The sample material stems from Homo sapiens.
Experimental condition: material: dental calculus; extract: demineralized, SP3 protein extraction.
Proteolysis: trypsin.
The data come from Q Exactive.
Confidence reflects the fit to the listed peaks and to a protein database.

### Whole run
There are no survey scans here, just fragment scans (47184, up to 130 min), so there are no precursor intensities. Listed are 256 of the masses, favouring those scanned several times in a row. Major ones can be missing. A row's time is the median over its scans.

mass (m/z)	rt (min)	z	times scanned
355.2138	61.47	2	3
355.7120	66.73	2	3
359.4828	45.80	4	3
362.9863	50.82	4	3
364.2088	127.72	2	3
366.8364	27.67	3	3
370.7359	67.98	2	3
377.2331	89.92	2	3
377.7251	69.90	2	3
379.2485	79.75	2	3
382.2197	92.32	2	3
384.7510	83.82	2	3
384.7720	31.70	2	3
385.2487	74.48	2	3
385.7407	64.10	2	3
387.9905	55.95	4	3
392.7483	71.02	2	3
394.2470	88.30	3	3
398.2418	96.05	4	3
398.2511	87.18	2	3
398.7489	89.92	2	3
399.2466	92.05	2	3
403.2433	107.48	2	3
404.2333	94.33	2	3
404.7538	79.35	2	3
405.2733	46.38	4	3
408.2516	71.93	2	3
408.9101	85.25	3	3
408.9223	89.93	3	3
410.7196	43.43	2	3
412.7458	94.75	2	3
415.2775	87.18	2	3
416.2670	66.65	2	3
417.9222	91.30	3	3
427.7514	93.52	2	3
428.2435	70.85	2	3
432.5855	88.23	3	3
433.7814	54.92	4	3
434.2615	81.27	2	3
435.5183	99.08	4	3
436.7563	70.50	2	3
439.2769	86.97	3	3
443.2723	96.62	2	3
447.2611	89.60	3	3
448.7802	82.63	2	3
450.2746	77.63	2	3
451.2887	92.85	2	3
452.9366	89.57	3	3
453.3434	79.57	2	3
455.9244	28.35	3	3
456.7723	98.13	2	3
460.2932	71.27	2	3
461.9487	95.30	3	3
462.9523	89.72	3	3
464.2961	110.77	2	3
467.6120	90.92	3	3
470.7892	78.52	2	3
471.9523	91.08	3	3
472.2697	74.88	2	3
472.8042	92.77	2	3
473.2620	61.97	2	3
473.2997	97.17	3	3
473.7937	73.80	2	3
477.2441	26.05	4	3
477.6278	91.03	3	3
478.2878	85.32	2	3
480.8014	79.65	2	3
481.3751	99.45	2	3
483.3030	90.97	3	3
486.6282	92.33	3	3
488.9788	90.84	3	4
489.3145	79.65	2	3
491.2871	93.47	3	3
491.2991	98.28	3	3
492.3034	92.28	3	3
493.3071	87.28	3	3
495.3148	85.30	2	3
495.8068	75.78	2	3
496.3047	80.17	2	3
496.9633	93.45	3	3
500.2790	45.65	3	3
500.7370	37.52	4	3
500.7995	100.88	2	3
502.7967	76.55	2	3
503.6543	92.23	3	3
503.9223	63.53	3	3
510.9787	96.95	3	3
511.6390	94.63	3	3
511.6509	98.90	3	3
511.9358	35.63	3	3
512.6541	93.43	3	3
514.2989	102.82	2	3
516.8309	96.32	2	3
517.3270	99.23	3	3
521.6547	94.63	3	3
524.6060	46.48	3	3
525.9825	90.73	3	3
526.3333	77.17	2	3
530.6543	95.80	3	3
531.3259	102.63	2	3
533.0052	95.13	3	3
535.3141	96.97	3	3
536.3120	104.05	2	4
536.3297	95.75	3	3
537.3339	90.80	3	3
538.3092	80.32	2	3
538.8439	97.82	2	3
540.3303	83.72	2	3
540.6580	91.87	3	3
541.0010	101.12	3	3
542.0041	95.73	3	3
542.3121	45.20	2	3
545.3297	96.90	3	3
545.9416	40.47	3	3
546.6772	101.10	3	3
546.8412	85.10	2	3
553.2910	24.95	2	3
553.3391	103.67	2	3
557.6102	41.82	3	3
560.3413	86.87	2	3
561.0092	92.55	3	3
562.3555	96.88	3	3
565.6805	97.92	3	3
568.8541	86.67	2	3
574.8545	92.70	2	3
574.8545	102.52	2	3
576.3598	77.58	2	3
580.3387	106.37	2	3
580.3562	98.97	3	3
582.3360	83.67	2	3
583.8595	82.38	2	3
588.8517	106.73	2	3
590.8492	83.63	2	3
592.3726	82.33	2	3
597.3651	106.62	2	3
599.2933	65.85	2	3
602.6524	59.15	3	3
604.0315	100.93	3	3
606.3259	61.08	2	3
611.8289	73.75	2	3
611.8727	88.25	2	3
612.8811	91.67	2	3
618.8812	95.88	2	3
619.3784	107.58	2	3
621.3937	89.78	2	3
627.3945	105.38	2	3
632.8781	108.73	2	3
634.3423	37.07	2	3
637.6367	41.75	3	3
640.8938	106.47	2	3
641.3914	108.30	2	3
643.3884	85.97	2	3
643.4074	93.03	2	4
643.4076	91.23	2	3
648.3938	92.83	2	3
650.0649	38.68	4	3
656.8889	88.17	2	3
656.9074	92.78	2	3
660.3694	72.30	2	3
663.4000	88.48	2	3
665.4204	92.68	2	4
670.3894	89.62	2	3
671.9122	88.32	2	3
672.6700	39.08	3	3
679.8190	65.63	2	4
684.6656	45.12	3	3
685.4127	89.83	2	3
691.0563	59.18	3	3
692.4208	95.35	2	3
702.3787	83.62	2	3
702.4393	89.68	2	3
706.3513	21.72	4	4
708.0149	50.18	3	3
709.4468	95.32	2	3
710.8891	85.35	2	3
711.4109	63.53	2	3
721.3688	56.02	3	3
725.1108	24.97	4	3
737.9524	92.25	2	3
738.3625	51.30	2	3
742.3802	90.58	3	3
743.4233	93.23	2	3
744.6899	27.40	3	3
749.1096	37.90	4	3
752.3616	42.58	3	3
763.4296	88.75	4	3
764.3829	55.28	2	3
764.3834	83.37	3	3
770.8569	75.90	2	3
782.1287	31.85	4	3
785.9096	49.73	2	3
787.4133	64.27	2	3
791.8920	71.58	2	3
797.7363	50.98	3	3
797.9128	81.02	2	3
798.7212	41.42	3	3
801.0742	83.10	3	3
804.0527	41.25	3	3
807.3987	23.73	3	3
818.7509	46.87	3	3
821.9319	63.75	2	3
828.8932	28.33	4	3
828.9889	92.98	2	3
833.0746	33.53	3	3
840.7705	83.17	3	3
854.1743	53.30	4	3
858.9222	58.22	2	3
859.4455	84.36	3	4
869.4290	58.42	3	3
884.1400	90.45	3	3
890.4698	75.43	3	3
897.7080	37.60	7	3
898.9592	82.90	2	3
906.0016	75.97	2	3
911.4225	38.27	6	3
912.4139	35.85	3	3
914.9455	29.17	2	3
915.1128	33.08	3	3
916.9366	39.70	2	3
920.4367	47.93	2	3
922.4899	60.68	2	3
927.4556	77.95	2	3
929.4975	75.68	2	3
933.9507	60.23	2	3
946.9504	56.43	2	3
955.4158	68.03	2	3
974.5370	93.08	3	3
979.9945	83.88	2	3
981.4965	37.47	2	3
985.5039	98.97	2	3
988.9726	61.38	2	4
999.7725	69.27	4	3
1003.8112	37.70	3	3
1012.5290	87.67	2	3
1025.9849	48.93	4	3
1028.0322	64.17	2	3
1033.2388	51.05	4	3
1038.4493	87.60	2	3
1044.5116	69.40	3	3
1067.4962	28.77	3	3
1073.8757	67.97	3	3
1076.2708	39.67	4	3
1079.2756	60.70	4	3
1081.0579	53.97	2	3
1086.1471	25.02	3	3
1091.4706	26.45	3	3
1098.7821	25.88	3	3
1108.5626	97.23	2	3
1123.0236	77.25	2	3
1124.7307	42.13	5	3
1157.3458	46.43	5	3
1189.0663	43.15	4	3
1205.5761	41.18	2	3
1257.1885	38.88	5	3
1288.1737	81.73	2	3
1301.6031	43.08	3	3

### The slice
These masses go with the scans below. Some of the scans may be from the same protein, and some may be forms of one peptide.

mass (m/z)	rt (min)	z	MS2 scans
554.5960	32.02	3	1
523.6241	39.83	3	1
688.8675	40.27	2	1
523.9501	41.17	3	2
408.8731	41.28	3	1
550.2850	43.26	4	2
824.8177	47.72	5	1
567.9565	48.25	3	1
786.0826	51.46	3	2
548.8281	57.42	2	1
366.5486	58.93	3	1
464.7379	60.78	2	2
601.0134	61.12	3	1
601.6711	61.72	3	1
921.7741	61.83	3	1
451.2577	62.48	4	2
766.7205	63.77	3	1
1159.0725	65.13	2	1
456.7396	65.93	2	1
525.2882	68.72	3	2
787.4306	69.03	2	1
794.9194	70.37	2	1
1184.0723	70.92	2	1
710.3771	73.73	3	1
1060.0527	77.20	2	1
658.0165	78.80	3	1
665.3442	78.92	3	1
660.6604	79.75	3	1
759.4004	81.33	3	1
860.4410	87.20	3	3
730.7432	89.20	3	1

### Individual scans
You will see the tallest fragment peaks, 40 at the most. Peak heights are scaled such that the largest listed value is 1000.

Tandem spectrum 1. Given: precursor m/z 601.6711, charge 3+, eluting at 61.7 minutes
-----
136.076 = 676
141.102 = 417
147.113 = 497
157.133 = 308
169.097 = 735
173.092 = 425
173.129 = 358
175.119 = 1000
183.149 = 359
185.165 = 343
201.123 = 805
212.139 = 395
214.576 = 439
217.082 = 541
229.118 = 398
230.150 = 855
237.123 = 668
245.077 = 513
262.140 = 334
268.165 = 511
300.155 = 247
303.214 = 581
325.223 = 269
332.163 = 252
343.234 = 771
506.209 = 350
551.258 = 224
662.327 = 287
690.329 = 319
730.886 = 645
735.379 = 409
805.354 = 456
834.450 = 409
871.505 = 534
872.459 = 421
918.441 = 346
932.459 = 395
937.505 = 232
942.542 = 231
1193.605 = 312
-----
Peak labels: b(2) at 230.150, b(3) at 343.234, y(13) 2+ at 730.886, int(PAV) at 268.165, y(1) at 147.113, y(7) at 805.354, b(2)-H2O at 212.139, y(4) at 506.209, y(8) at 918.441, y(2) at 262.140, y(6) at 690.329, y(10) at 1193.605, b(3)-H2O at 325.223, int(IDA) at 300.155
ID: TKIPAVFKIDALN(deam)EN(deam)K
Confidence: 0.95

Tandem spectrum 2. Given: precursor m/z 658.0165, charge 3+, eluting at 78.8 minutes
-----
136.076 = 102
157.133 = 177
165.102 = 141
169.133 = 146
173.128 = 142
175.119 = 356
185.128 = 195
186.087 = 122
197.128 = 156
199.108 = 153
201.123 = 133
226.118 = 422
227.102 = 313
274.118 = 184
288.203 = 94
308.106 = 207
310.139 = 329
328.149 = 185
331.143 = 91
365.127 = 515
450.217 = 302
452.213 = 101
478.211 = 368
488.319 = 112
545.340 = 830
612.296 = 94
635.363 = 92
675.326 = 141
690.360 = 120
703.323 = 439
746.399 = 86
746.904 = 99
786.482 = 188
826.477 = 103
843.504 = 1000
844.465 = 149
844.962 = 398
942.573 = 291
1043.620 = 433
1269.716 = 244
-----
Peak labels: y(8) at 843.504, y(5) at 545.340, b(3) at 365.127, b(6) at 703.323, y(10) at 1043.620, int(PQ) at 226.118, b(4) at 478.211, y(1) at 175.119, int(PET-H2O) at 310.139, int(PE) at 227.102, a(4) at 450.217, y(9) at 942.573, y(12) at 1269.716, b(2) at 308.106, y(7) at 786.482, int(PET) at 328.149, int(PE-CO) at 199.108, int(TV-CO) at 173.128, a(6) at 675.326, int(TV) at 201.123, int(GQ) at 186.087, y(4) at 488.319, y(8)-NH3 at 826.477, int(PQPE) at 452.213, y(2) at 288.203, int(PETVGQ) at 612.296, y(12) 2+ at 635.363, int(C(cam)GL) at 331.143
ID: FC(cam)GLPQPETVGQLGTVLR
Confidence: 0.99

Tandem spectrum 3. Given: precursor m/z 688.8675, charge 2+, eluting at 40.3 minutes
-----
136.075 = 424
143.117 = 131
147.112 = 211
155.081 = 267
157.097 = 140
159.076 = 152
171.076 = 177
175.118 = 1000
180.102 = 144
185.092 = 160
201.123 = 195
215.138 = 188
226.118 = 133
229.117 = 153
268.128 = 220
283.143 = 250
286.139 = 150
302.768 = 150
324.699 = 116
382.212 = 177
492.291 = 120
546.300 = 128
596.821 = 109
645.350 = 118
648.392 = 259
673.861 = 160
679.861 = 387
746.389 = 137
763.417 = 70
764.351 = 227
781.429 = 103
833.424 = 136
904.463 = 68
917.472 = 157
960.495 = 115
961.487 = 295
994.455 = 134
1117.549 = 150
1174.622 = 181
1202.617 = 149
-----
Peak labels: y(1) at 175.118, p-H2O 2+ at 679.861, y(9)-NH3 at 961.487, y(5) at 648.392, b(3)-H2O at 268.128, int(TL) at 215.138, y(11)-H2O at 1174.622, y(6) 2+ at 382.212, b(2) at 185.092, int(AS) at 159.076, b(3) at 286.139, b(12) at 1202.617, a(2) at 157.097, y(6)-NH3 at 746.389, y(7)-NH3 at 833.424, y(10) 2+ at 546.300, y(4) at 492.291, y(12) 2+ at 645.350, y(9)-H2O at 960.495, y(11) 2+ at 596.821, y(6) at 763.417, y(8)-NH3 at 904.463
ID: SPTLGASN(deam)RAFVR
Confidence: 0.99

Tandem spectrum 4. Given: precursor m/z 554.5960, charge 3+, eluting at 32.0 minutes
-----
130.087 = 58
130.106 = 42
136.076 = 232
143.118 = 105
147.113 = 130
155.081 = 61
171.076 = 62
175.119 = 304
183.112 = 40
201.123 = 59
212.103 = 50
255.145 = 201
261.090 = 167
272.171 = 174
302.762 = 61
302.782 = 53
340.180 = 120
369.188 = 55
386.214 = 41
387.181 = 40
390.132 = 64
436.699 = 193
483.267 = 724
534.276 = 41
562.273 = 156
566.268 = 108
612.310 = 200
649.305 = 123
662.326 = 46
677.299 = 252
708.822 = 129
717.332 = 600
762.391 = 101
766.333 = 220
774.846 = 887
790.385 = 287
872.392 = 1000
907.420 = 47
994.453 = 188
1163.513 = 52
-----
Peak labels: y(7) at 872.392, y(12) 2+ at 774.846, y(4) at 483.267, y(11) 2+ at 717.332, y(1) at 175.119, b(6) at 790.385, imm(Y) at 136.076, y(12)-NH3 2+ at 766.333, y(2)-NH3 at 255.145, y(5) at 612.310, y(7) 2+ at 436.699, y(2) at 272.171, int(P(ox)M(ox)) at 261.090, int(NRYQ) at 562.273, y(11)-NH3 2+ at 708.822, a(6) at 762.391, int(P(ox)M(ox)E) at 390.132, a(2) at 201.123, y(3)-NH3 at 369.188, y(9) at 1163.513, int(PN) at 212.103, b(5) at 662.326, y(3) at 386.214, b(6)-NH3 2+ at 387.181
ID: LDNRYQP(ox)M(ox)EPNPR
Confidence: 0.90

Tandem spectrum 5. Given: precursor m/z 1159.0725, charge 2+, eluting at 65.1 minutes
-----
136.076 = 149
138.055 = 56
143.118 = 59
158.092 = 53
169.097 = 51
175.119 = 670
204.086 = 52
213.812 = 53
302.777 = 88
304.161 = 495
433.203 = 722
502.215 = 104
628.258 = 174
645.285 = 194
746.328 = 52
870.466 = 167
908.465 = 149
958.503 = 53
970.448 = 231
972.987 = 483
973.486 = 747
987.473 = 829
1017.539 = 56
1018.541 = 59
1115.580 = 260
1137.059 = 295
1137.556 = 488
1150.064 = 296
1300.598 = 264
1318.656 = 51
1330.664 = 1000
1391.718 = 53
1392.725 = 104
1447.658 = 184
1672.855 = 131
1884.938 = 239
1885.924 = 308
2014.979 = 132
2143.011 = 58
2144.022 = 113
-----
Peak labels: b(12) at 1330.664, y(8) at 987.473, y(16) 2+ iso1 at 973.486, y(3) at 433.203, y(1) at 175.119, y(2) at 304.161, y(16) 2+ at 972.987, p-H2O 2+ at 1150.064, y(11) at 1300.598, b(17) at 1884.938, y(8)-NH3 at 970.448, y(5) at 645.285, y(12) at 1447.658, y(5)-NH3 at 628.258, b(8) at 870.466, y(15) 2+ at 908.465, b(15) at 1672.855, b(19) iso1 at 2144.022, b(5) at 502.215, b(9) iso1 at 1018.541, a(2) at 143.118, b(19) at 2143.011, b(9) at 1017.539, y(1)-NH3 at 158.092, y(6) at 746.328
ID: AVSN(deam)EIVRFPTDQLTPDQ(deam)ER
Confidence: 0.98

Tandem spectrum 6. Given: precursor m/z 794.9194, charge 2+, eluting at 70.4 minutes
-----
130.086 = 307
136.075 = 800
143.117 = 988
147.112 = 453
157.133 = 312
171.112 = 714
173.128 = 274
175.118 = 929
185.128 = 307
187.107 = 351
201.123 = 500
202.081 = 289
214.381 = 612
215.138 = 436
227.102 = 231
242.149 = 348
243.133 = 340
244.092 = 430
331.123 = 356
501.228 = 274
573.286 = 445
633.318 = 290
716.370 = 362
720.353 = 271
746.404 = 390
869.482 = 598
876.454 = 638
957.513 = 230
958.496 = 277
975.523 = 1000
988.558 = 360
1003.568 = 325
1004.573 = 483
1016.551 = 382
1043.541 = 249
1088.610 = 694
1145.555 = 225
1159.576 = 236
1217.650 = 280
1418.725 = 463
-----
Peak labels: y(8) at 975.523, a(2) at 143.117, b(2) at 171.112, y(9) at 1088.610, y(7) at 876.454, b(8) at 869.482, y(12) at 1418.725, y(5) at 573.286, int(NE) at 244.092, b(9) at 1016.551, a(9) at 988.558, int(SNE) at 331.123, int(VS) at 187.107, y(2)-H2O at 242.149, y(2)-NH3 at 243.133, int(SN) at 202.081, y(10) at 1217.650, y(8)-NH3 at 958.496, b(5) at 501.228, y(6) at 720.353, y(8)-H2O at 957.513
ID: AVSNEIVRFPTDQL
Confidence: 0.99

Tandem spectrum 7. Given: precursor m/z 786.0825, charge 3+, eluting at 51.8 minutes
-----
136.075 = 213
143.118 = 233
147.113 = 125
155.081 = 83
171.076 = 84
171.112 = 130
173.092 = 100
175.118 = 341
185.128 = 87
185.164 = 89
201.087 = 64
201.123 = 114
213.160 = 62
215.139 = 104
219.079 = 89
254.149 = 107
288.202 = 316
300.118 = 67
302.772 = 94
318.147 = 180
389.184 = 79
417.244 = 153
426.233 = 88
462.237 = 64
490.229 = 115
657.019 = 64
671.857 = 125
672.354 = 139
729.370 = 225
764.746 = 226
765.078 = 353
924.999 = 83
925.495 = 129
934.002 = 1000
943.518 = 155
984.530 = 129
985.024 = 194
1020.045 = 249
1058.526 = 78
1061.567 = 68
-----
Peak labels: y(16) 2+ at 934.002, p-CH4SO 3+ iso1 at 765.078, y(1) at 175.118, y(2) at 288.202, y(18) 2+ at 1020.045, a(2) at 143.118, p-CH4SO 3+ at 764.746, y(12) 2+ at 729.370, y(17) 2+ iso1 at 985.024, b(3) at 318.147, y(8) at 943.518, y(3) at 417.244, y(11) 2+ iso1 at 672.354, b(2) at 171.112, y(17) 2+ at 984.530, y(16)-H2O 2+ iso1 at 925.495, y(11) 2+ at 671.857, b(5) at 490.229, b(3)-CH4SO at 254.149, int(AT) at 173.092, int(M(ox)A) at 219.079, b(5)-CH4SO at 426.233, int(IA) at 185.128, y(16)-H2O 2+ at 924.999, int(AT-H2O) at 155.081, b(4) at 389.184, a(5) at 462.237
ID: GLM(ox)ATPAKLN(deam)RQN(deam)QIAVDEIR
Confidence: 0.75
Other contenders: GLM(ox)ATPAKLN(deam)RQ(deam)NQIAVDEIR (prob. 0.10); GLM(ox)ATPAKLNRQ(deam)N(deam)QIAVDEIR (prob. 0.05)
The doubt is over which residue is modified.

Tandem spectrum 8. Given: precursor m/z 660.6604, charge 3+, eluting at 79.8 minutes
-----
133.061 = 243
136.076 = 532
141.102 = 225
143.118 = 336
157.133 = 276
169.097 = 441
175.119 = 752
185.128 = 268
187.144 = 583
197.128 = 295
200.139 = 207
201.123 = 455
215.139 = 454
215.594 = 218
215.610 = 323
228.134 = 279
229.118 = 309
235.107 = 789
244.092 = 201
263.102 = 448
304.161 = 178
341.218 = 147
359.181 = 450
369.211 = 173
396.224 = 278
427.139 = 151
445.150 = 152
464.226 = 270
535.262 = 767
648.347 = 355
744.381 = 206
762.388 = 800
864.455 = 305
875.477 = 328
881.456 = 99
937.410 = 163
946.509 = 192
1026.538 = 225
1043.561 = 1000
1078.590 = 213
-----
Peak labels: y(9) at 1043.561, y(6) at 762.388, a(2) at 235.107, y(4) at 535.262, y(1) at 175.119, int(TL-CO) at 187.144, int(TL) at 215.139, y(2)-H2O at 359.181, b(2) at 263.102, int(PA) at 169.097, y(5) at 648.347, y(7) at 875.477, int(TL-H2O) at 197.128, int(LN) at 228.134, int(PALN) at 396.224, int(AL-CO) at 157.133, y(3) at 464.226, int(AL) at 185.128, int(PA-CO) at 141.102, y(9)-NH3 at 1026.538, int(LN-CO) at 200.139, y(6)-H2O at 744.381, y(8) at 946.509, b(8) at 937.410, int(LNL) at 341.218
ID: DFVNC(cam)STLPALNLASW(ox)R
Confidence: 0.75

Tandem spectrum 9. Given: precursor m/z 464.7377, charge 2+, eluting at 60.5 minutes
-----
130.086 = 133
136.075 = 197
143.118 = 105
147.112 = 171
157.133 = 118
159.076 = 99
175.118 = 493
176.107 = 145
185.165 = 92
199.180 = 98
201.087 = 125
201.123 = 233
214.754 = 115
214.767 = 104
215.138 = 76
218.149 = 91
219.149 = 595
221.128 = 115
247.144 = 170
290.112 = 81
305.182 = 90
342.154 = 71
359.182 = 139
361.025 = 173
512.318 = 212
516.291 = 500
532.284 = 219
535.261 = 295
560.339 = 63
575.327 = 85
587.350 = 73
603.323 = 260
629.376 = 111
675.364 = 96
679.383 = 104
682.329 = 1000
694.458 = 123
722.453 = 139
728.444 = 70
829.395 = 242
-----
Peak labels: y(5) at 682.329, a(2) at 219.149, y(1) at 175.118, y(4) at 535.261, y(6) at 829.395, b(2) at 247.144, y(2)-H2O at 359.182
ID: VFFASW(ox)R
Confidence: 0.70

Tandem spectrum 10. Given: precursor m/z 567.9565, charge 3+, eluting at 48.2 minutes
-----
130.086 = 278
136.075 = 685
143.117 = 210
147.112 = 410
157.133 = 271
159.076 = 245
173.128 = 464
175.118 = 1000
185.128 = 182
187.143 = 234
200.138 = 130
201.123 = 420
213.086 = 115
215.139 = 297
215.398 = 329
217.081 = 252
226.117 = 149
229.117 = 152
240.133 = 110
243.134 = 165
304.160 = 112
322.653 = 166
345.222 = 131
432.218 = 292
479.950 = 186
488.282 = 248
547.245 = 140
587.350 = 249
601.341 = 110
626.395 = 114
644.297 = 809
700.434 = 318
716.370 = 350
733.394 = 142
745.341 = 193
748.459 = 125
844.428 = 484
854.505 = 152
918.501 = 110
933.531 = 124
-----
Peak labels: y(1) at 175.118, y(5) at 644.297, b(7) at 844.428, b(6) at 716.370, y(3) at 432.218, y(6) at 745.341, y(5) 2+ at 322.653, y(4) at 547.245, y(2) at 304.160, b(5) at 601.341
ID: VRFPTDQLTPDQER
Confidence: 0.99

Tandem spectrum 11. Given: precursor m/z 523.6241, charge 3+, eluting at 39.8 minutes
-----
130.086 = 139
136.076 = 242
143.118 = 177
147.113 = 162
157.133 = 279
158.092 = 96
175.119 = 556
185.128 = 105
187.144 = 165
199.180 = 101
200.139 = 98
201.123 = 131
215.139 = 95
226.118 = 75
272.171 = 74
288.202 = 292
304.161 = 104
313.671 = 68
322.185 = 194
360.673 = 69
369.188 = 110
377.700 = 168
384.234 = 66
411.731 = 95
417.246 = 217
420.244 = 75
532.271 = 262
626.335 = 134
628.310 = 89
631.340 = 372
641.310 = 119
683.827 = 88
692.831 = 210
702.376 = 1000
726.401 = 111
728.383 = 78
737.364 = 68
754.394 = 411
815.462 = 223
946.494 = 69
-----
Peak labels: y(6) at 702.376, y(1) at 175.119, b(6) at 754.394, y(5) at 631.340, y(2) at 288.202, int(IA-CO) at 157.133, y(4) at 532.271, y(7) at 815.462, y(3) at 417.246, b(6) 2+ at 377.700, b(5) at 626.335, a(6) at 726.401, b(6)-NH3 2+ at 369.188, int(IA) at 185.128, a(2) at 200.139, y(1)-NH3 at 158.092, y(12) 2+ at 728.383, b(6)-NH3 at 737.364, b(5) 2+ at 313.671, b(3) at 384.234
ID: LNRQNQIAVDEIR
Confidence: 0.99

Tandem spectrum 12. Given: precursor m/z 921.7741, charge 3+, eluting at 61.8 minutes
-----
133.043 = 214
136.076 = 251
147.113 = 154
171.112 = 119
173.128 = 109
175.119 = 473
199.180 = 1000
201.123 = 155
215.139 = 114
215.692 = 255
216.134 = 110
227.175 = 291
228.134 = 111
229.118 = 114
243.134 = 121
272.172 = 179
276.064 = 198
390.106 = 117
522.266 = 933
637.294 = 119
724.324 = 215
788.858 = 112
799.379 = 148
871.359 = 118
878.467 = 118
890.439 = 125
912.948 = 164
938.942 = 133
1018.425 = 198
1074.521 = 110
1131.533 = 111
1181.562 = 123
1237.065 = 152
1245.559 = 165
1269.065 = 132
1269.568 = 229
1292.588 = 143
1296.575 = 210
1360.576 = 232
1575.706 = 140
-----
Peak labels: a(2) at 199.180, y(4) at 522.266, y(1) at 175.119, b(2) at 227.175, imm(Y) at 136.076, y(11) at 1360.576, y(22) 2+ iso1 at 1269.568, y(6) at 724.324, imm(C(cam)) at 133.043, y(11)-CH4SO at 1296.575, y(8) at 1018.425, int(C(cam)D) at 276.064, y(2) at 272.172, y(10) at 1245.559, int(TV) at 201.123, y(22)-CH4SO 2+ at 1237.065, y(13) at 1575.706, y(16) 2+ at 938.942, y(22) 2+ at 1269.065, y(10)-CH4SO at 1181.562, y(5) at 637.294, int(GI) at 171.112, y(7) at 871.359, int(C(cam)DN) at 390.106, int(IT) at 215.139, int(NI) at 228.134, y(19) 2+ at 1074.521, int(SK) at 216.134, int(TV-CO) at 173.128
ID: IIC(cam)DNTGITTVSKN(deam)NIFM(ox)SN(deam)SYPR
Confidence: 0.95

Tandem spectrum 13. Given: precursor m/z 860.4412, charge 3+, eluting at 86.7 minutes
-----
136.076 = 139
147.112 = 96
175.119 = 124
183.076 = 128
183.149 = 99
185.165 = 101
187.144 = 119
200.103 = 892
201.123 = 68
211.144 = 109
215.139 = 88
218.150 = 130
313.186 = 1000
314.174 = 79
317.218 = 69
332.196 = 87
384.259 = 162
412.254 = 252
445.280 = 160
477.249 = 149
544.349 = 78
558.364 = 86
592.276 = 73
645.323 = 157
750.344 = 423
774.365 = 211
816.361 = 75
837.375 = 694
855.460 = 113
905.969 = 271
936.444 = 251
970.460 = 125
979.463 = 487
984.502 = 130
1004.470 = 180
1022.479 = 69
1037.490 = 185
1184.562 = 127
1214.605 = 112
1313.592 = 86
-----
Peak labels: b(3) at 313.186, b(2) at 200.103, y(8) at 837.375, y(18) 2+ at 979.463, y(7) at 750.344, b(4) at 412.254, y(9) at 936.444, y(10) at 1037.490, a(4) at 384.259, int(PPSTYV) at 645.323, y(4) at 477.249, imm(Y) at 136.076, y(2) at 218.150, b(2)-NH3 at 183.076, y(11) at 1184.562, y(18)-H2O 2+ at 970.460, int(PL) at 211.144, int(PL-CO) at 183.149, y(1) at 147.112, y(12) at 1313.592, y(5) at 592.276, y(3) at 317.218, y(2)-NH3 at 201.123
ID: AQLVPLPPSTYVEFTVSGTDC(cam)VAK
Confidence: 0.99

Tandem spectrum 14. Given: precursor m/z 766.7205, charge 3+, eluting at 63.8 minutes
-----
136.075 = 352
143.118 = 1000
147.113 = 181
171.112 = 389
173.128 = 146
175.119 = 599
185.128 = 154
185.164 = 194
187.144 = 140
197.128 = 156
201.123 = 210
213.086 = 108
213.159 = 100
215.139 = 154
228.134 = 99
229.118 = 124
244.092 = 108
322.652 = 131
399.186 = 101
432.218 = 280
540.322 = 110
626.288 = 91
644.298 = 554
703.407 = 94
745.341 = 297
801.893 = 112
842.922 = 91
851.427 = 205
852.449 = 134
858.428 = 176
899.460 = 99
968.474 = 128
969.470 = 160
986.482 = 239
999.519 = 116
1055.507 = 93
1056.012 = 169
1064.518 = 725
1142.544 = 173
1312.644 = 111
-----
Relative to scan 10, this peptide measures about 596.29 Da heavier. Shared peaks include that scan's y(1), y(3), y(5), y(5) 2+ and y(6). Moved by the same mass: scan 10's b(6) to 1312.644 (b(12) here).
Peak labels: a(2) at 143.118, y(18) 2+ at 1064.518, y(1) at 175.119, y(5) at 644.298, b(2) at 171.112, y(6) at 745.341, y(3) at 432.218, y(8) at 986.482, y(14) 2+ at 851.427, int(IV-CO) at 185.164, y(7) at 858.428, y(18)-NH3 2+ at 1056.012, y(8)-NH3 at 969.470, int(LT-H2O) at 197.128, int(LT) at 215.139, int(LT-CO) at 187.144, b(8) at 852.449, y(5) 2+ at 322.652, y(8)-H2O at 968.474, b(9) at 999.519, y(13) 2+ at 801.893, b(12) at 1312.644, int(PD) at 213.086, int(DQ) at 244.092, int(IV) at 213.159, y(15)-NH3 2+ at 899.460, y(18)-H2O 2+ at 1055.507, y(5)-H2O at 626.288, y(14)-NH3 2+ at 842.922
ID: AVSN(-nh3)EIVRFPTDQLTPDQER
Confidence: 0.50

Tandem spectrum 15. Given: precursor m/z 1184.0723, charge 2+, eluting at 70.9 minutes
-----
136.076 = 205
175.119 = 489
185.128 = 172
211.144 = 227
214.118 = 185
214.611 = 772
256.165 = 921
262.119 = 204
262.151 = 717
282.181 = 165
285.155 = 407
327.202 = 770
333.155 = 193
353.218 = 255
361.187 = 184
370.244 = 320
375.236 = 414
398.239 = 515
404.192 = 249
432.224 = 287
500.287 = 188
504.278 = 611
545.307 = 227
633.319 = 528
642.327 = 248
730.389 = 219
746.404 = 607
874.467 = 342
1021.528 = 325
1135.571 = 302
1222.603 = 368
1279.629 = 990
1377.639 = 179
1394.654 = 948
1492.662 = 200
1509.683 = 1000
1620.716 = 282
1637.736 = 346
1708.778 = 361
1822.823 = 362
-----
Peak labels: y(13) at 1509.683, y(11) at 1279.629, y(12) at 1394.654, b(3) at 256.165, b(4) at 327.202, y(2) at 262.151, y(4) at 504.278, y(6) at 746.404, y(5) at 633.319, b(5) at 398.239, y(1) at 175.119, y(3) at 375.236, y(10) at 1222.603, y(16) at 1822.823, y(15) at 1708.778, y(14) at 1637.736, y(7) at 874.467, y(8) at 1021.528, a(5) at 370.244, y(9) at 1135.571, y(14)-NH3 at 1620.716, int(AAFN) at 404.192, b(7)-NH3 at 642.327, b(6) at 545.307, b(8) at 730.389, int(FN) at 262.119, y(13)-NH3 at 1492.662, int(AFN) at 333.155, y(12)-NH3 at 1377.639, int(AL) at 185.128
ID: AALAAFNAQN(deam)N(deam)GSNFQLEEISR
Confidence: 0.99

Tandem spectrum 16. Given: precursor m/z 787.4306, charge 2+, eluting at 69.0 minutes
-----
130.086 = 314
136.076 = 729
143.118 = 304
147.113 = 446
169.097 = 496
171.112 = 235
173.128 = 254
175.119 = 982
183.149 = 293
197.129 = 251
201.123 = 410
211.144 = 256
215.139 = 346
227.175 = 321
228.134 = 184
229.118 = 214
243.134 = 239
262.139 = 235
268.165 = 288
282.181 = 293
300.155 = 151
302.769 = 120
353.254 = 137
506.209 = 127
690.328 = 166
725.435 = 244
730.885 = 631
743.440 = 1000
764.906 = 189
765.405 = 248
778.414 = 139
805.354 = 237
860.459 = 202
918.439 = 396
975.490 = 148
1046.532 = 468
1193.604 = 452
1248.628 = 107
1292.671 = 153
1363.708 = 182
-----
Compared with scan 1, this peptide measures about 229.14 Da lighter. The peaks in common include scan 1's y(1), y(2), y(4), y(6), y(7), y(8), y(10) and y(13) 2+.
Peak labels: y(13) 2+ at 730.885, y(9) at 1046.532, y(10) at 1193.604, y(1) at 147.113, y(8) at 918.439, y(1)-NH3 at 130.086, b(3) at 282.181, a(2) at 183.149, int(PAV) at 268.165, b(2) at 211.144, y(7) at 805.354, y(2) at 262.139, y(12) at 1363.708, y(6) at 690.328, y(11) at 1292.671, int(IDA) at 300.155, p-H2O 2+ at 778.414, y(4) at 506.209
ID: IPAVFKIDALN(deam)EN(deam)K
Confidence: 0.90

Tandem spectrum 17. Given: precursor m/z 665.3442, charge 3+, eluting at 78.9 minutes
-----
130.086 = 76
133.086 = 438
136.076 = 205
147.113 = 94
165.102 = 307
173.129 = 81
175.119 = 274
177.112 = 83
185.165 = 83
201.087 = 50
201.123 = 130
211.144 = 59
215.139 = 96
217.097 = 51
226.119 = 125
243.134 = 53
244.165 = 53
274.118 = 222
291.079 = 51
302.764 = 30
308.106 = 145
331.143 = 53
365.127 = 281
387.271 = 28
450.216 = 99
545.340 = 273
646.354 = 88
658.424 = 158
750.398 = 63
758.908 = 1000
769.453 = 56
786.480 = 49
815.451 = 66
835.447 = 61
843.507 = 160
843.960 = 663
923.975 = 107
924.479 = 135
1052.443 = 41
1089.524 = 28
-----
Against scan 2, the neutral mass is about 21.98 Da heavier. Shared peaks include scan 2's b(2), b(3), y(1), y(5), y(7) and y(8). Moved by the same mass, divided by the ion's charge: that scan's y(12) 2+ to 646.354.
Peak labels: y(14) 2+ at 758.908, y(16) 2+ at 843.960, b(3) at 365.127, y(1) at 175.119, y(5) at 545.340, y(8) at 843.507, y(6) at 658.424, b(2) at 308.106, y(17) 2+ iso1 at 924.479, int(TV) at 201.123, int(PQ) at 226.119, y(17) 2+ at 923.975, y(12) 2+ at 646.354, int(TV-CO) at 173.129, y(15) 2+ at 815.451, y(14)-NH3 2+ at 750.398, y(16)-NH3 2+ at 835.447, int(LP) at 211.144, y(7)-NH3 at 769.453, int(C(cam)GL) at 331.143, y(7) at 786.480, b(9) at 1052.443, y(3) at 387.271
ID: FC(cam)GLPQPETVGQLGTVLR, carrying a sodium ion in place of a proton (+21.982 Da) at an undetermined site
Confidence: 0.90

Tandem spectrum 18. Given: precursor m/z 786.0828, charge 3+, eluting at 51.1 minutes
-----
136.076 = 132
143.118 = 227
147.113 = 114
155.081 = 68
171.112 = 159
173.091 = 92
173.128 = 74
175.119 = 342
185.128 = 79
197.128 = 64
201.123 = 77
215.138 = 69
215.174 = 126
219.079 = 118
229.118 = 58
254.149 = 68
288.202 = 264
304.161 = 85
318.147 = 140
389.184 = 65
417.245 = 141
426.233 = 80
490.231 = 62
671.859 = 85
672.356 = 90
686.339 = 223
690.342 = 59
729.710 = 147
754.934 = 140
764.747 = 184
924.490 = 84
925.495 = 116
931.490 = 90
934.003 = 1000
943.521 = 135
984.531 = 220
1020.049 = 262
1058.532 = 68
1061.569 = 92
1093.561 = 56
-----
Relative to scan 11, the neutral mass is about 787.38 Da heavier. The peaks in common include that scan's y(1), y(2) and y(3).
Peak labels: y(16) 2+ at 934.003, y(1) at 175.119, y(2) at 288.202, y(18) 2+ at 1020.049, a(2) at 143.118, y(17) 2+ at 984.531, p-CH4SO 3+ at 764.747, b(2) at 171.112, y(3) at 417.245, b(3) at 318.147, y(8) at 943.521, int(M(ox)A) at 219.079, int(AT) at 173.091, y(19)-CH4SO 2+ at 1061.569, y(11) 2+ iso1 at 672.356, y(11) 2+ at 671.859, b(5)-CH4SO at 426.233, int(IA) at 185.128, int(LN(deam)-CO) at 201.123, b(3)-CH4SO at 254.149, int(AT-H2O) at 155.081, b(4) at 389.184, b(5) at 490.231, int(LN(deam)) at 229.118, y(19) 2+ at 1093.561
ID: GLM(ox)ATPAKLN(deam)RQN(deam)QIAVDEIR
Confidence: 0.70
Other contenders: GLM(ox)ATPAKLNRQ(deam)N(deam)QIAVDEIR (prob. 0.10); GLM(ox)ATPAKLN(deam)RQ(deam)NQIAVDEIR (prob. 0.10)
The doubt is over which residue is modified.

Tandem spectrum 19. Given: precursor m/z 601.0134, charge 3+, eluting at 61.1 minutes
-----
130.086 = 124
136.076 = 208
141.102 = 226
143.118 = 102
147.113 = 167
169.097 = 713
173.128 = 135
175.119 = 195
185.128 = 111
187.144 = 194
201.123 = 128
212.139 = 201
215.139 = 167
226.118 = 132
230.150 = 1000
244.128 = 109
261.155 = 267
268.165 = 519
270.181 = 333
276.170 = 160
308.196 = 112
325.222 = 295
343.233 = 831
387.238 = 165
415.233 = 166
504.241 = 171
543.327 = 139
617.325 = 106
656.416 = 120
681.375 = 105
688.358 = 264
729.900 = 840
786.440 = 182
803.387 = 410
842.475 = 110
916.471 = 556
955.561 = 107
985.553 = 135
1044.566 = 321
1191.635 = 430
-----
Relative to scan 1, this peptide measures about 1.97 Da lighter. Shared peaks include that scan's b(2), b(3) and y(1). Shifted by that mass: that scan's y(4) to 504.241, y(6) to 688.358, y(7) to 803.387, y(8) to 916.471, y(10) to 1191.635.
Peak labels: b(2) at 230.150, y(13) 2+ at 729.900, b(3) at 343.233, int(PA) at 169.097, y(8) at 916.471, int(PAV) at 268.165, y(10) at 1191.635, y(7) at 803.387, y(9) at 1044.566, b(3)-H2O at 325.222, y(2) at 261.155, y(6) at 688.358, int(PA-CO) at 141.102, b(2)-H2O at 212.139, y(14) 2+ at 786.440, y(4) at 504.241, y(1) at 147.113, int(PAVF) at 415.233, int(FK) at 276.170, int(PAVFK) at 543.327, y(1)-NH3 at 130.086, int(PAVFKI) at 656.416, int(AL) at 185.128, y(2)-NH3 at 244.128, y(5) at 617.325, y(12) 2+ at 681.375
ID: TKIPAVFKIDALNENK
Confidence: 0.99

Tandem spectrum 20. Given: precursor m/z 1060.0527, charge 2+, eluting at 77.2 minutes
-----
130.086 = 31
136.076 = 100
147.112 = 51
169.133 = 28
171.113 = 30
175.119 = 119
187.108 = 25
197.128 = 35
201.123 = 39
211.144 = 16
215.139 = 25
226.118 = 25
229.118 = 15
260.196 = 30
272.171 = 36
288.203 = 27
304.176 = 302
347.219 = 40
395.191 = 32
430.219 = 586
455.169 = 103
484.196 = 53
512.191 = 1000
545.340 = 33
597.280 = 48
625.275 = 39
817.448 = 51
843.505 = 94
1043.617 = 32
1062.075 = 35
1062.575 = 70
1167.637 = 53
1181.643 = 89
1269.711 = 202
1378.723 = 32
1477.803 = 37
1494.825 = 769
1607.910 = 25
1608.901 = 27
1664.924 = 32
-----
Relative to scan 2, the neutral mass is about 147.06 Da heavier. The peaks in common include that scan's y(1), y(2), y(5), y(8), y(10) and y(12). Shifted by that mass: scan 2's b(2) to 455.169 (b(3) here), b(3) to 512.191 (b(4) here), b(4) to 625.275 (b(5) here).
Peak labels: b(4) at 512.191, y(14) at 1494.825, b(2) at 304.176, y(12) at 1269.711, y(1) at 175.119, b(3) at 455.169, y(8) at 843.505, a(4) at 484.196, a(5) at 597.280, int(TV) at 201.123, b(5) at 625.275, y(14)-NH3 at 1477.803, y(5) at 545.340, y(16) at 1664.924, y(10) at 1043.617, int(GL) at 171.113, y(15) iso1 at 1608.901, y(2) at 288.203, y(15) at 1607.910, int(PQ) at 226.118, int(LP) at 211.144
ID: RFC(triox)GLPQPETVGQLGTVLR
Confidence: 0.90

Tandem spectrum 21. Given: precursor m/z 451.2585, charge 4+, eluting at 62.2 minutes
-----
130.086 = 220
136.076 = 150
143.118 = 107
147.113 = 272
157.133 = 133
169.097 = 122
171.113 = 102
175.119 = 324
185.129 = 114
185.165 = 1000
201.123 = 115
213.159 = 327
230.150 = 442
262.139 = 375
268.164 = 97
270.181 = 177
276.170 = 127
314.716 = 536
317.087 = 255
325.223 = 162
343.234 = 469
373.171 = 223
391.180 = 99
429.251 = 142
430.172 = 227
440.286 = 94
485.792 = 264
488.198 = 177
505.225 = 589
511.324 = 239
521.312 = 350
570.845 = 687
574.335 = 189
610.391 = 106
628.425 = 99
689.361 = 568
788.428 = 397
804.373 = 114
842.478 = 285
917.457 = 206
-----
Against scan 1, this peptide measures about 0.99 Da lighter. Shared peaks include scan 1's b(2), b(3), y(1) and y(2). Shifted by that mass: scan 1's y(4) to 505.225, y(7) to 804.373, y(8) to 917.457.
Peak labels: y(4) at 505.225, b(3) at 343.234, b(2) at 230.150, y(2) at 262.139, y(1) at 147.113, b(5) at 511.324, y(3)-H2O at 373.171, y(1)-NH3 at 130.086, y(8) at 917.457, y(4)-NH3 at 488.198, b(3)-H2O at 325.223, y(7) at 804.373, b(6) at 610.391, y(3) at 391.180, int(PAV) at 268.164, b(4) at 440.286
ID: TKIPAVFKIDALNEN(deam)K
Confidence: 0.99

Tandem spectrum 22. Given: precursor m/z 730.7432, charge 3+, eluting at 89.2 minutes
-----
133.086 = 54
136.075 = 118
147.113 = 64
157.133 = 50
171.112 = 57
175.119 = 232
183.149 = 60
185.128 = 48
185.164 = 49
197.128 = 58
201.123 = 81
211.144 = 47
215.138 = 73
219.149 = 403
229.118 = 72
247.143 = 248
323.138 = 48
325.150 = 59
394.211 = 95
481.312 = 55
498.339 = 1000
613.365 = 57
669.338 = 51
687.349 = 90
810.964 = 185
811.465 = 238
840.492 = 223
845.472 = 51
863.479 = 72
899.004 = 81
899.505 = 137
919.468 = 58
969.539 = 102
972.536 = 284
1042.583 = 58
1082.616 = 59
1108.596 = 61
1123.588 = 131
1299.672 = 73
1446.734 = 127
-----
Peak labels: y(4) at 498.339, a(2) at 219.149, y(17) 2+ at 972.536, b(2) at 247.143, y(14)-H2O 2+ iso1 at 811.465, y(1) at 175.119, y(8) at 840.492, y(14)-H2O 2+ at 810.964, y(16) 2+ iso1 at 899.505, y(9) at 969.539, b(3) at 394.211, int(ID-CO) at 201.123, y(16) 2+ at 899.004, y(15) 2+ at 863.479, int(ID) at 229.118, b(9) at 1108.596, int(PI-CO) at 183.149, y(10) at 1082.616, y(5) at 613.365, int(GI) at 171.112, y(4)-NH3 at 481.312, int(PI) at 211.144
ID: VFFASW(ox)RVVLEGGIDPILR
Confidence: 0.70

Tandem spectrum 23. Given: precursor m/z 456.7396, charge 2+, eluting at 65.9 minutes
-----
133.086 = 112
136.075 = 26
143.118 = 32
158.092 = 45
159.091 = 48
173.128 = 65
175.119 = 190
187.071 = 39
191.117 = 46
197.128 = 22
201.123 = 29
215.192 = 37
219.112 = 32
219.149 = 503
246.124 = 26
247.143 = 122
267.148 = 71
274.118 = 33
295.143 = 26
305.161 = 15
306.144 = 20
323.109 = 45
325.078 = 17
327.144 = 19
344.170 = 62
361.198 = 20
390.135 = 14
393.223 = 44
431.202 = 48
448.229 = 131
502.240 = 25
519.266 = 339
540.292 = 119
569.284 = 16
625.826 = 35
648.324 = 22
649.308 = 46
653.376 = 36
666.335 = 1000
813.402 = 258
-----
Peak labels: y(5) at 666.335, a(2) at 219.149, y(4) at 519.266, y(6) at 813.402, y(1) at 175.119, y(3) at 448.229, b(2) at 247.143, int(FF-CO) at 267.148, y(2)-NH3 at 344.170, y(3)-NH3 at 431.202, imm(W) at 159.091, int(FA-CO) at 191.117, y(5)-NH3 at 649.308, y(1)-NH3 at 158.092, int(SW) at 274.118, int(FA) at 219.112, int(FF) at 295.143, int(SW-CO) at 246.124, y(4)-NH3 at 502.240, y(5)-H2O at 648.324, int(FAS) at 306.144, y(2) at 361.198
ID: VFFASWR
Confidence: 0.99

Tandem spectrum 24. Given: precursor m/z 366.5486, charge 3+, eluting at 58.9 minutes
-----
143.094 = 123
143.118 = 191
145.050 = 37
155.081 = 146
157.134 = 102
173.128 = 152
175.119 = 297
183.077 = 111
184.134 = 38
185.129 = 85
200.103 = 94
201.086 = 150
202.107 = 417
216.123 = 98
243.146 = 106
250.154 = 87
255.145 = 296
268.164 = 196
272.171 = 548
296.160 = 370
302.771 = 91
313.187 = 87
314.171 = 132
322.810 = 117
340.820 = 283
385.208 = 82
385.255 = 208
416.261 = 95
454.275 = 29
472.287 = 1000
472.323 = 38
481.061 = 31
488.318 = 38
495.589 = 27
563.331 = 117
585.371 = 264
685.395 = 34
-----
Peak labels: y(4) at 472.287, y(2) at 272.171, b(3)-H2O at 296.160, y(1) at 175.119, y(2)-NH3 at 255.145, y(5) at 585.371, y(3) at 385.255, b(2) at 201.086, b(3) at 314.171, b(2)-H2O at 183.077, int(AL-CO) at 157.134, int(AQ) at 200.103, int(LAQ) at 313.187, int(AL) at 185.129, b(4) at 385.208, y(4)-H2O at 454.275
ID: Q(deam)ALAQISLPR
Confidence: 0.95

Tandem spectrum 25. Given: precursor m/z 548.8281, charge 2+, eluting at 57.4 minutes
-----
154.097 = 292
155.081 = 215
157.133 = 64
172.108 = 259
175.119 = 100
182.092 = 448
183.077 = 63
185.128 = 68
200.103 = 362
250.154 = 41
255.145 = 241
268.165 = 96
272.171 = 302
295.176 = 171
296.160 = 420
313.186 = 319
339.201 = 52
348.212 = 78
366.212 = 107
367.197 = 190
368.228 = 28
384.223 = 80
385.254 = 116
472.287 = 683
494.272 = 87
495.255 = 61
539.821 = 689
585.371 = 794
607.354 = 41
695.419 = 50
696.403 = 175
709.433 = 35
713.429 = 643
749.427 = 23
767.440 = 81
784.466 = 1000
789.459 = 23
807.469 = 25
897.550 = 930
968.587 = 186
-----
Relative to scan 24, the neutral mass is about 0.98 Da lighter. Recurring here: that scan's y(1), y(2), y(3), y(4) and y(5). Moved by the same mass: scan 24's b(2) to 200.103, b(3) to 313.186, b(4) to 384.223.
Peak labels: y(7) at 784.466, y(8) at 897.550, y(5) at 585.371, p-H2O 2+ at 539.821, y(4) at 472.287, y(6) at 713.429, b(2)-H2O at 182.092, b(3)-NH3 at 296.160, b(2) at 200.103, b(3) at 313.186, y(2) at 272.171, a(2) at 172.108, y(2)-NH3 at 255.145, b(4)-NH3 at 367.197, y(9) at 968.587, y(6)-NH3 at 696.403, b(3)-H2O at 295.176, y(3) at 385.254, b(4)-H2O at 366.212, y(1) at 175.119, b(5)-H2O at 494.272, y(7)-NH3 at 767.440, b(4) at 384.223, y(6)-H2O 2+ at 348.212, int(AL) at 185.128, int(AL-CO) at 157.133, b(2)-NH3 at 183.077, b(5)-NH3 at 495.255, y(6)-H2O at 695.419, b(6)-H2O at 607.354, y(3)-NH3 at 368.228, b(8)-H2O at 807.469
ID: QALAQISLPR
Confidence: 0.99

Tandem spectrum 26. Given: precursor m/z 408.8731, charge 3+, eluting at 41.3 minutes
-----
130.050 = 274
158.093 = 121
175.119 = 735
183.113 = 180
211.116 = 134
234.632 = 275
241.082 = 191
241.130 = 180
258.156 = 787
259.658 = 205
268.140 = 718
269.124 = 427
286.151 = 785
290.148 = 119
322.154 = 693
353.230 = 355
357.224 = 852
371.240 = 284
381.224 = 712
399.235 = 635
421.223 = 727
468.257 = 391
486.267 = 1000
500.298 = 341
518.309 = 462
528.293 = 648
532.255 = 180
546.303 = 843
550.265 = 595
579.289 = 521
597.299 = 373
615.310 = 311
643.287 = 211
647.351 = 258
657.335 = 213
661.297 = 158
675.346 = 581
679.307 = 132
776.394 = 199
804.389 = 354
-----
Peak labels: y(4)-CH4SO at 486.267, y(3)-CH4SO at 357.224, b(4) at 546.303, a(2) at 258.156, b(2) at 286.151, y(1) at 175.119, y(3) at 421.223, b(2)-H2O at 268.140, b(3)-H2O at 381.224, y(2) at 322.154, b(4)-H2O at 528.293, b(3) at 399.235, y(4) at 550.265, b(5) at 675.346, a(4) at 518.309, b(2)-NH3 at 269.124, b(6) at 804.389, y(5)-CH4SO at 615.310, a(3) at 371.240, a(5) at 647.351, b(5)-H2O at 657.335, a(6) at 776.394, y(4)-H2O at 532.255, y(5)-H2O at 661.297, y(3) 2+ at 211.116, y(5) at 679.307, y(1)-NH3 at 158.093
ID: ERLFEQ(deam)VM(ox)R
Confidence: 0.99

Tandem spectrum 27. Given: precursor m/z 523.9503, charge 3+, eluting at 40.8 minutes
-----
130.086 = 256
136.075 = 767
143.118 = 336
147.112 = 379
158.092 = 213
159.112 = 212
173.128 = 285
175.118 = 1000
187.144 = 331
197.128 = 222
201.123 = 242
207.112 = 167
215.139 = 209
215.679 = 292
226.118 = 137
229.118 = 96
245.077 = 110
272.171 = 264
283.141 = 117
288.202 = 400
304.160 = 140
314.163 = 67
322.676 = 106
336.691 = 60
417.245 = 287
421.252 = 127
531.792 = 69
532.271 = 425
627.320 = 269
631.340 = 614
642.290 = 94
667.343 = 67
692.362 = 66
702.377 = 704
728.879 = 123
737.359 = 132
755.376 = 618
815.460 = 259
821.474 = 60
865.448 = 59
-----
Against scan 11, this peptide measures about 0.98 Da heavier. The peaks in common include that scan's y(1), y(2), y(3), y(4), y(5), y(6) and y(7). Shifted by that mass, divided by the ion's charge: that scan's b(5) to 627.320, b(5) 2+ to 314.163, b(6) to 755.376, y(12) 2+ to 728.879.
Peak labels: y(1) at 175.118, y(6) at 702.377, b(6) at 755.376, y(5) at 631.340, y(4) at 532.271, y(2) at 288.202, y(3) at 417.245, b(5) at 627.320, y(7) at 815.460, a(2) at 201.123, y(1)-NH3 at 158.092, y(12) 2+ at 728.879, int(DE) at 245.077, b(2) at 229.118, b(5) 2+ at 314.163
ID: LN(deam)RQNQIAVDEIR
Confidence: 0.70
Other contenders: LNRQN(deam)QIAVDEIR (prob. 0.20); LNRQ(deam)NQIAVDEIR (prob. 0.10)
The doubt is over which residue is modified.

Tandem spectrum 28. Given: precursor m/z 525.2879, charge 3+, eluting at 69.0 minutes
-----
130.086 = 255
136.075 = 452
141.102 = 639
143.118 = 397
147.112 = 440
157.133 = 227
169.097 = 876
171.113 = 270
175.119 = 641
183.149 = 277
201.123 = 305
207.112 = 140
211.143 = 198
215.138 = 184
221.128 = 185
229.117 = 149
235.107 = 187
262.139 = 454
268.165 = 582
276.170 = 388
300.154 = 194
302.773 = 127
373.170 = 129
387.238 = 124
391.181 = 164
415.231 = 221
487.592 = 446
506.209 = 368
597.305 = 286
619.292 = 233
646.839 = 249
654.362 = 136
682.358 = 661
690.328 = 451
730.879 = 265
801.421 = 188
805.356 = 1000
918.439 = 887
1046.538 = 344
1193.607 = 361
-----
Same neutral mass as scan 16, at another charge and at about the same time. Shared peaks include scan 16's y(2), y(4), y(6), y(7), y(8), y(9), y(10) and y(13) 2+.
Peak labels: y(7) at 805.356, y(8) at 918.439, int(PA) at 169.097, y(12) 2+ at 682.358, int(PA-CO) at 141.102, int(PAV) at 268.165, y(2) at 262.139, y(6) at 690.328, y(13) 3+ at 487.592, y(1) at 147.112, int(AV-CO) at 143.118, int(FK) at 276.170, y(4) at 506.209, y(10) at 1193.607, y(9) at 1046.538, int(ID-CO) at 201.123, y(10) 2+ at 597.305, a(2) at 183.149, int(AV) at 171.113, y(13) 2+ at 730.879, y(1)-NH3 at 130.086, y(11) 2+ at 646.839, y(5) at 619.292, int(PAVF) at 415.231, b(2) at 211.143, int(IDA) at 300.154, y(3) at 391.181, int(ID) at 229.117, y(3)-H2O at 373.170
ID: IPAVFKIDALN(deam)EN(deam)K
Confidence: 0.99

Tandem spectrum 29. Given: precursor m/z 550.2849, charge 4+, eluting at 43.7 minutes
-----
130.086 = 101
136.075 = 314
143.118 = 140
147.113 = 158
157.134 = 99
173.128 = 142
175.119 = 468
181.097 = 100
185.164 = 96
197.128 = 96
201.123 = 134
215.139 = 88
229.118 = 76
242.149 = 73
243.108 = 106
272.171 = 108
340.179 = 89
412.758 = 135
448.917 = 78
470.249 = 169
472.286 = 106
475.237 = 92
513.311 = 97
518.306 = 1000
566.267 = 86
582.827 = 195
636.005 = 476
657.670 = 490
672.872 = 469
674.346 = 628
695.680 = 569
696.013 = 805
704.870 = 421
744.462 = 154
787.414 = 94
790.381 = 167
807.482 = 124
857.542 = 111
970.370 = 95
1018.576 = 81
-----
Peak labels: y(9) 2+ at 518.306, y(17) 3+ iso1 at 696.013, y(17) 3+ at 695.680, y(12)-CH4SO 2+ at 672.872, y(1) at 175.119, y(12) 2+ at 704.870, imm(Y) at 136.075, y(10) 2+ at 582.827, y(12) 3+ at 470.249, b(6) at 790.381, y(7) 2+ at 412.758, a(2) at 201.123, y(7)-NH3 at 807.482, y(4) at 472.286, int(VP) at 197.128, y(9)-NH3 at 1018.576, b(2) at 229.118
ID: LDNRYQPM(ox)EPNPRVPLSR
Confidence: 0.30
Other contenders: LDNRYQP(ox)MEPNPRVPLSR (prob. 0.10)
The doubt is over which residue is modified.

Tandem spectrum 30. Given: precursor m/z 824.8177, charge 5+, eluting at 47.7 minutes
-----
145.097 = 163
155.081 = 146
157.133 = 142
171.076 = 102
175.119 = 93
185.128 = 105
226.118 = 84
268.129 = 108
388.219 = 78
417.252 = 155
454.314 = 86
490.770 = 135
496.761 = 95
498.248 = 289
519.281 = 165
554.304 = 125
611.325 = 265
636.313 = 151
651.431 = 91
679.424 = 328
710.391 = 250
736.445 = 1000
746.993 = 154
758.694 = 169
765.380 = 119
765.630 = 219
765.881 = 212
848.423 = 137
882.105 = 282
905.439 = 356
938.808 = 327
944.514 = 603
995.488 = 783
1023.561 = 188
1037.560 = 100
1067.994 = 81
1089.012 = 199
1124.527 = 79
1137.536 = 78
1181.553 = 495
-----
Peak labels: no ion series assigned
ID: none found

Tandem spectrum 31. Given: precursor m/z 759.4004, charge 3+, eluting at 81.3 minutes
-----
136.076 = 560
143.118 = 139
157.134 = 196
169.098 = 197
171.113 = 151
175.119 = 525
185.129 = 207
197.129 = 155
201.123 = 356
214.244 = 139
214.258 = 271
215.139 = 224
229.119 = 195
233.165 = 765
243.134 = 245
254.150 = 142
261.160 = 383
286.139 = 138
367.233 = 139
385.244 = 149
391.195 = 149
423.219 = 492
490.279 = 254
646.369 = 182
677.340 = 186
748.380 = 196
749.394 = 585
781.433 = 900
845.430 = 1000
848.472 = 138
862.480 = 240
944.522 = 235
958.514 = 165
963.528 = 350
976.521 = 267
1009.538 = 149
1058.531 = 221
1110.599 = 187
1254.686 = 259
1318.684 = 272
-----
Peak labels: y(7) at 845.430, y(7)-CH4SO at 781.433, a(2) at 233.165, y(1) at 175.119, y(7) 2+ at 423.219, b(2) at 261.160, b(11) at 1318.684, b(11)-CH4SO at 1254.686, y(6) at 748.380, y(5) at 677.340, y(8) at 958.514, y(9)-CH4SO at 1009.538, int(GLD) at 286.139
ID: LFEQVM(ox)RIGLDLPALNM(ox)QR
Confidence: 0.90

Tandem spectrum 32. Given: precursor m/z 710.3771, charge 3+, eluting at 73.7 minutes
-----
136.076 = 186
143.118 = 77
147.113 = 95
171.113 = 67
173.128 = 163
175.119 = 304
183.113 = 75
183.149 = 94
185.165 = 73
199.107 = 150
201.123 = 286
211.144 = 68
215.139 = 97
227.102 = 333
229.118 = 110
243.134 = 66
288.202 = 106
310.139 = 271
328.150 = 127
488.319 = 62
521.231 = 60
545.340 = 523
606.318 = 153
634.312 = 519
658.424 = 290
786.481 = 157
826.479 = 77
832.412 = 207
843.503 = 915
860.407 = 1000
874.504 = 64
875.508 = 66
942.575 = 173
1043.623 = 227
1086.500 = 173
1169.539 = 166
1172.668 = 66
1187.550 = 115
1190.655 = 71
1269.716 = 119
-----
Relative to scan 20, this peptide measures about 10.02 Da heavier. The peaks in common include scan 20's y(1), y(2), y(5), y(8), y(10) and y(12).
Peak labels: b(7) at 860.407, y(8) at 843.503, y(5) at 545.340, b(5) at 634.312, int(PQ(deam)) at 227.102, y(1) at 175.119, y(6) at 658.424, int(TV) at 201.123, int(PET-H2O) at 310.139, y(10) at 1043.623, a(7) at 832.412, y(9) at 942.575, b(9) at 1086.500, b(10)-H2O at 1169.539, int(TV-CO) at 173.128, y(7) at 786.481, a(5) at 606.318, int(PQ(deam)-CO) at 199.107, int(PET) at 328.150, y(12) at 1269.716, b(10) at 1187.550, y(2) at 288.202, int(LP-CO) at 183.149, int(GL-CO) at 143.118, y(8)-NH3 at 826.479, int(TV-H2O) at 183.113, int(LP) at 211.144, int(GL) at 171.113, y(11) at 1172.668, y(4) at 488.319, b(4) at 521.231
ID: RFC(cam)GLPQ(deam)PETVGQLGTVLR
Confidence: 0.95

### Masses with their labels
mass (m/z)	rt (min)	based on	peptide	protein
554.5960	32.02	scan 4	LDNRYQP(ox)M(ox)EPNPR	MPO
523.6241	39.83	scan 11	LNRQNQIAVDEIR	MPO
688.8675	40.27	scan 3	SPTLGASN(deam)RAFVR	MPO
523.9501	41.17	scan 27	LN(deam)RQNQIAVDEIR (site uncertain)	MPO
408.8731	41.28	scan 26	ERLFEQ(deam)VM(ox)R	MPO
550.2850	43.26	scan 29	LDNRYQPM(ox)EPNPRVPLSR (only a guess)	MPO, if the peptide is right
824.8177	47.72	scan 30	unknown	-
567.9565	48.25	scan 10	VRFPTDQLTPDQER	MPO
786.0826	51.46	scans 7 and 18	GLM(ox)ATPAKLN(deam)RQN(deam)QIAVDEIR (site uncertain)	MPO
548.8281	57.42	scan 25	QALAQISLPR	MPO
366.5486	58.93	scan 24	Q(deam)ALAQISLPR	MPO
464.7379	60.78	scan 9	VFFASW(ox)R (uncertain)	MPO, if the peptide is right
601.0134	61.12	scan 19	TKIPAVFKIDALNENK	LGB of Bos taurus, a contaminant
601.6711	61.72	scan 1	TKIPAVFKIDALN(deam)EN(deam)K	LGB of Bos taurus, a contaminant
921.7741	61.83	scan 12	IIC(cam)DNTGITTVSKN(deam)NIFM(ox)SN(deam)SYPR	MPO
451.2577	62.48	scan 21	TKIPAVFKIDALNEN(deam)K	LGB of Bos taurus, a contaminant
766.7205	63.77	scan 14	AVSN(-nh3)EIVRFPTDQLTPDQER (uncertain)	MPO, if the peptide is right
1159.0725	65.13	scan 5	AVSN(deam)EIVRFPTDQLTPDQ(deam)ER	MPO
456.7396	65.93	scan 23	VFFASWR	MPO
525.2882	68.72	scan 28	IPAVFKIDALN(deam)EN(deam)K	LGB of Bos taurus, a contaminant
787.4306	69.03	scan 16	IPAVFKIDALN(deam)EN(deam)K	LGB of Bos taurus, a contaminant
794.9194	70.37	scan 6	AVSNEIVRFPTDQL	MPO
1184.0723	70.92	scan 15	AALAAFNAQN(deam)N(deam)GSNFQLEEISR	AHSG
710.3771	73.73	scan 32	RFC(cam)GLPQ(deam)PETVGQLGTVLR	MPO
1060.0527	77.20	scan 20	RFC(triox)GLPQPETVGQLGTVLR	MPO
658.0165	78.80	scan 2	FC(cam)GLPQPETVGQLGTVLR	MPO
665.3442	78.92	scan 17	FC(cam)GLPQPETVGQLGTVLR and a sodium ion in place of a proton (+21.982 Da), position not fixed by the fragments	MPO
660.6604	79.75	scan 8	DFVNC(cam)STLPALNLASW(ox)R (uncertain)	MPO, if the peptide is right
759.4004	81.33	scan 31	LFEQVM(ox)RIGLDLPALNM(ox)QR	MPO
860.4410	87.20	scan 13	AQLVPLPPSTYVEFTVSGTDC(cam)VAK	AHSG
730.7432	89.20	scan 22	VFFASW(ox)RVVLEGGIDPILR (uncertain)	MPO, if the peptide is right

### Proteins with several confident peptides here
- Scans 1, 16, 19, 21 and 28: 2 peptides of Beta-lactoglobulin (LGB, P02754, Bos taurus), a common contaminant. These scans cover residues 92-107 of its 178 residues.
- Scans 2, 3, 4, 5, 6, 7, 10, 11, 12, 17, 18, 20, 23, 24, 25, 26, 27, 31 and 32: 14 peptides of Myeloperoxidase (MPO, P05164). These scans cover residues 185-197, 229-248, 512-524, 530-536, 549-590, 604-622 and 692-725 of its 745 residues. Scans 8, 9, 14, 22 and 29 may belong here too.
- Scans 13 and 15: 2 peptides of Alpha-2-HS-glycoprotein (AHSG, P02765). These scans cover residues 166-211 of its 367 residues.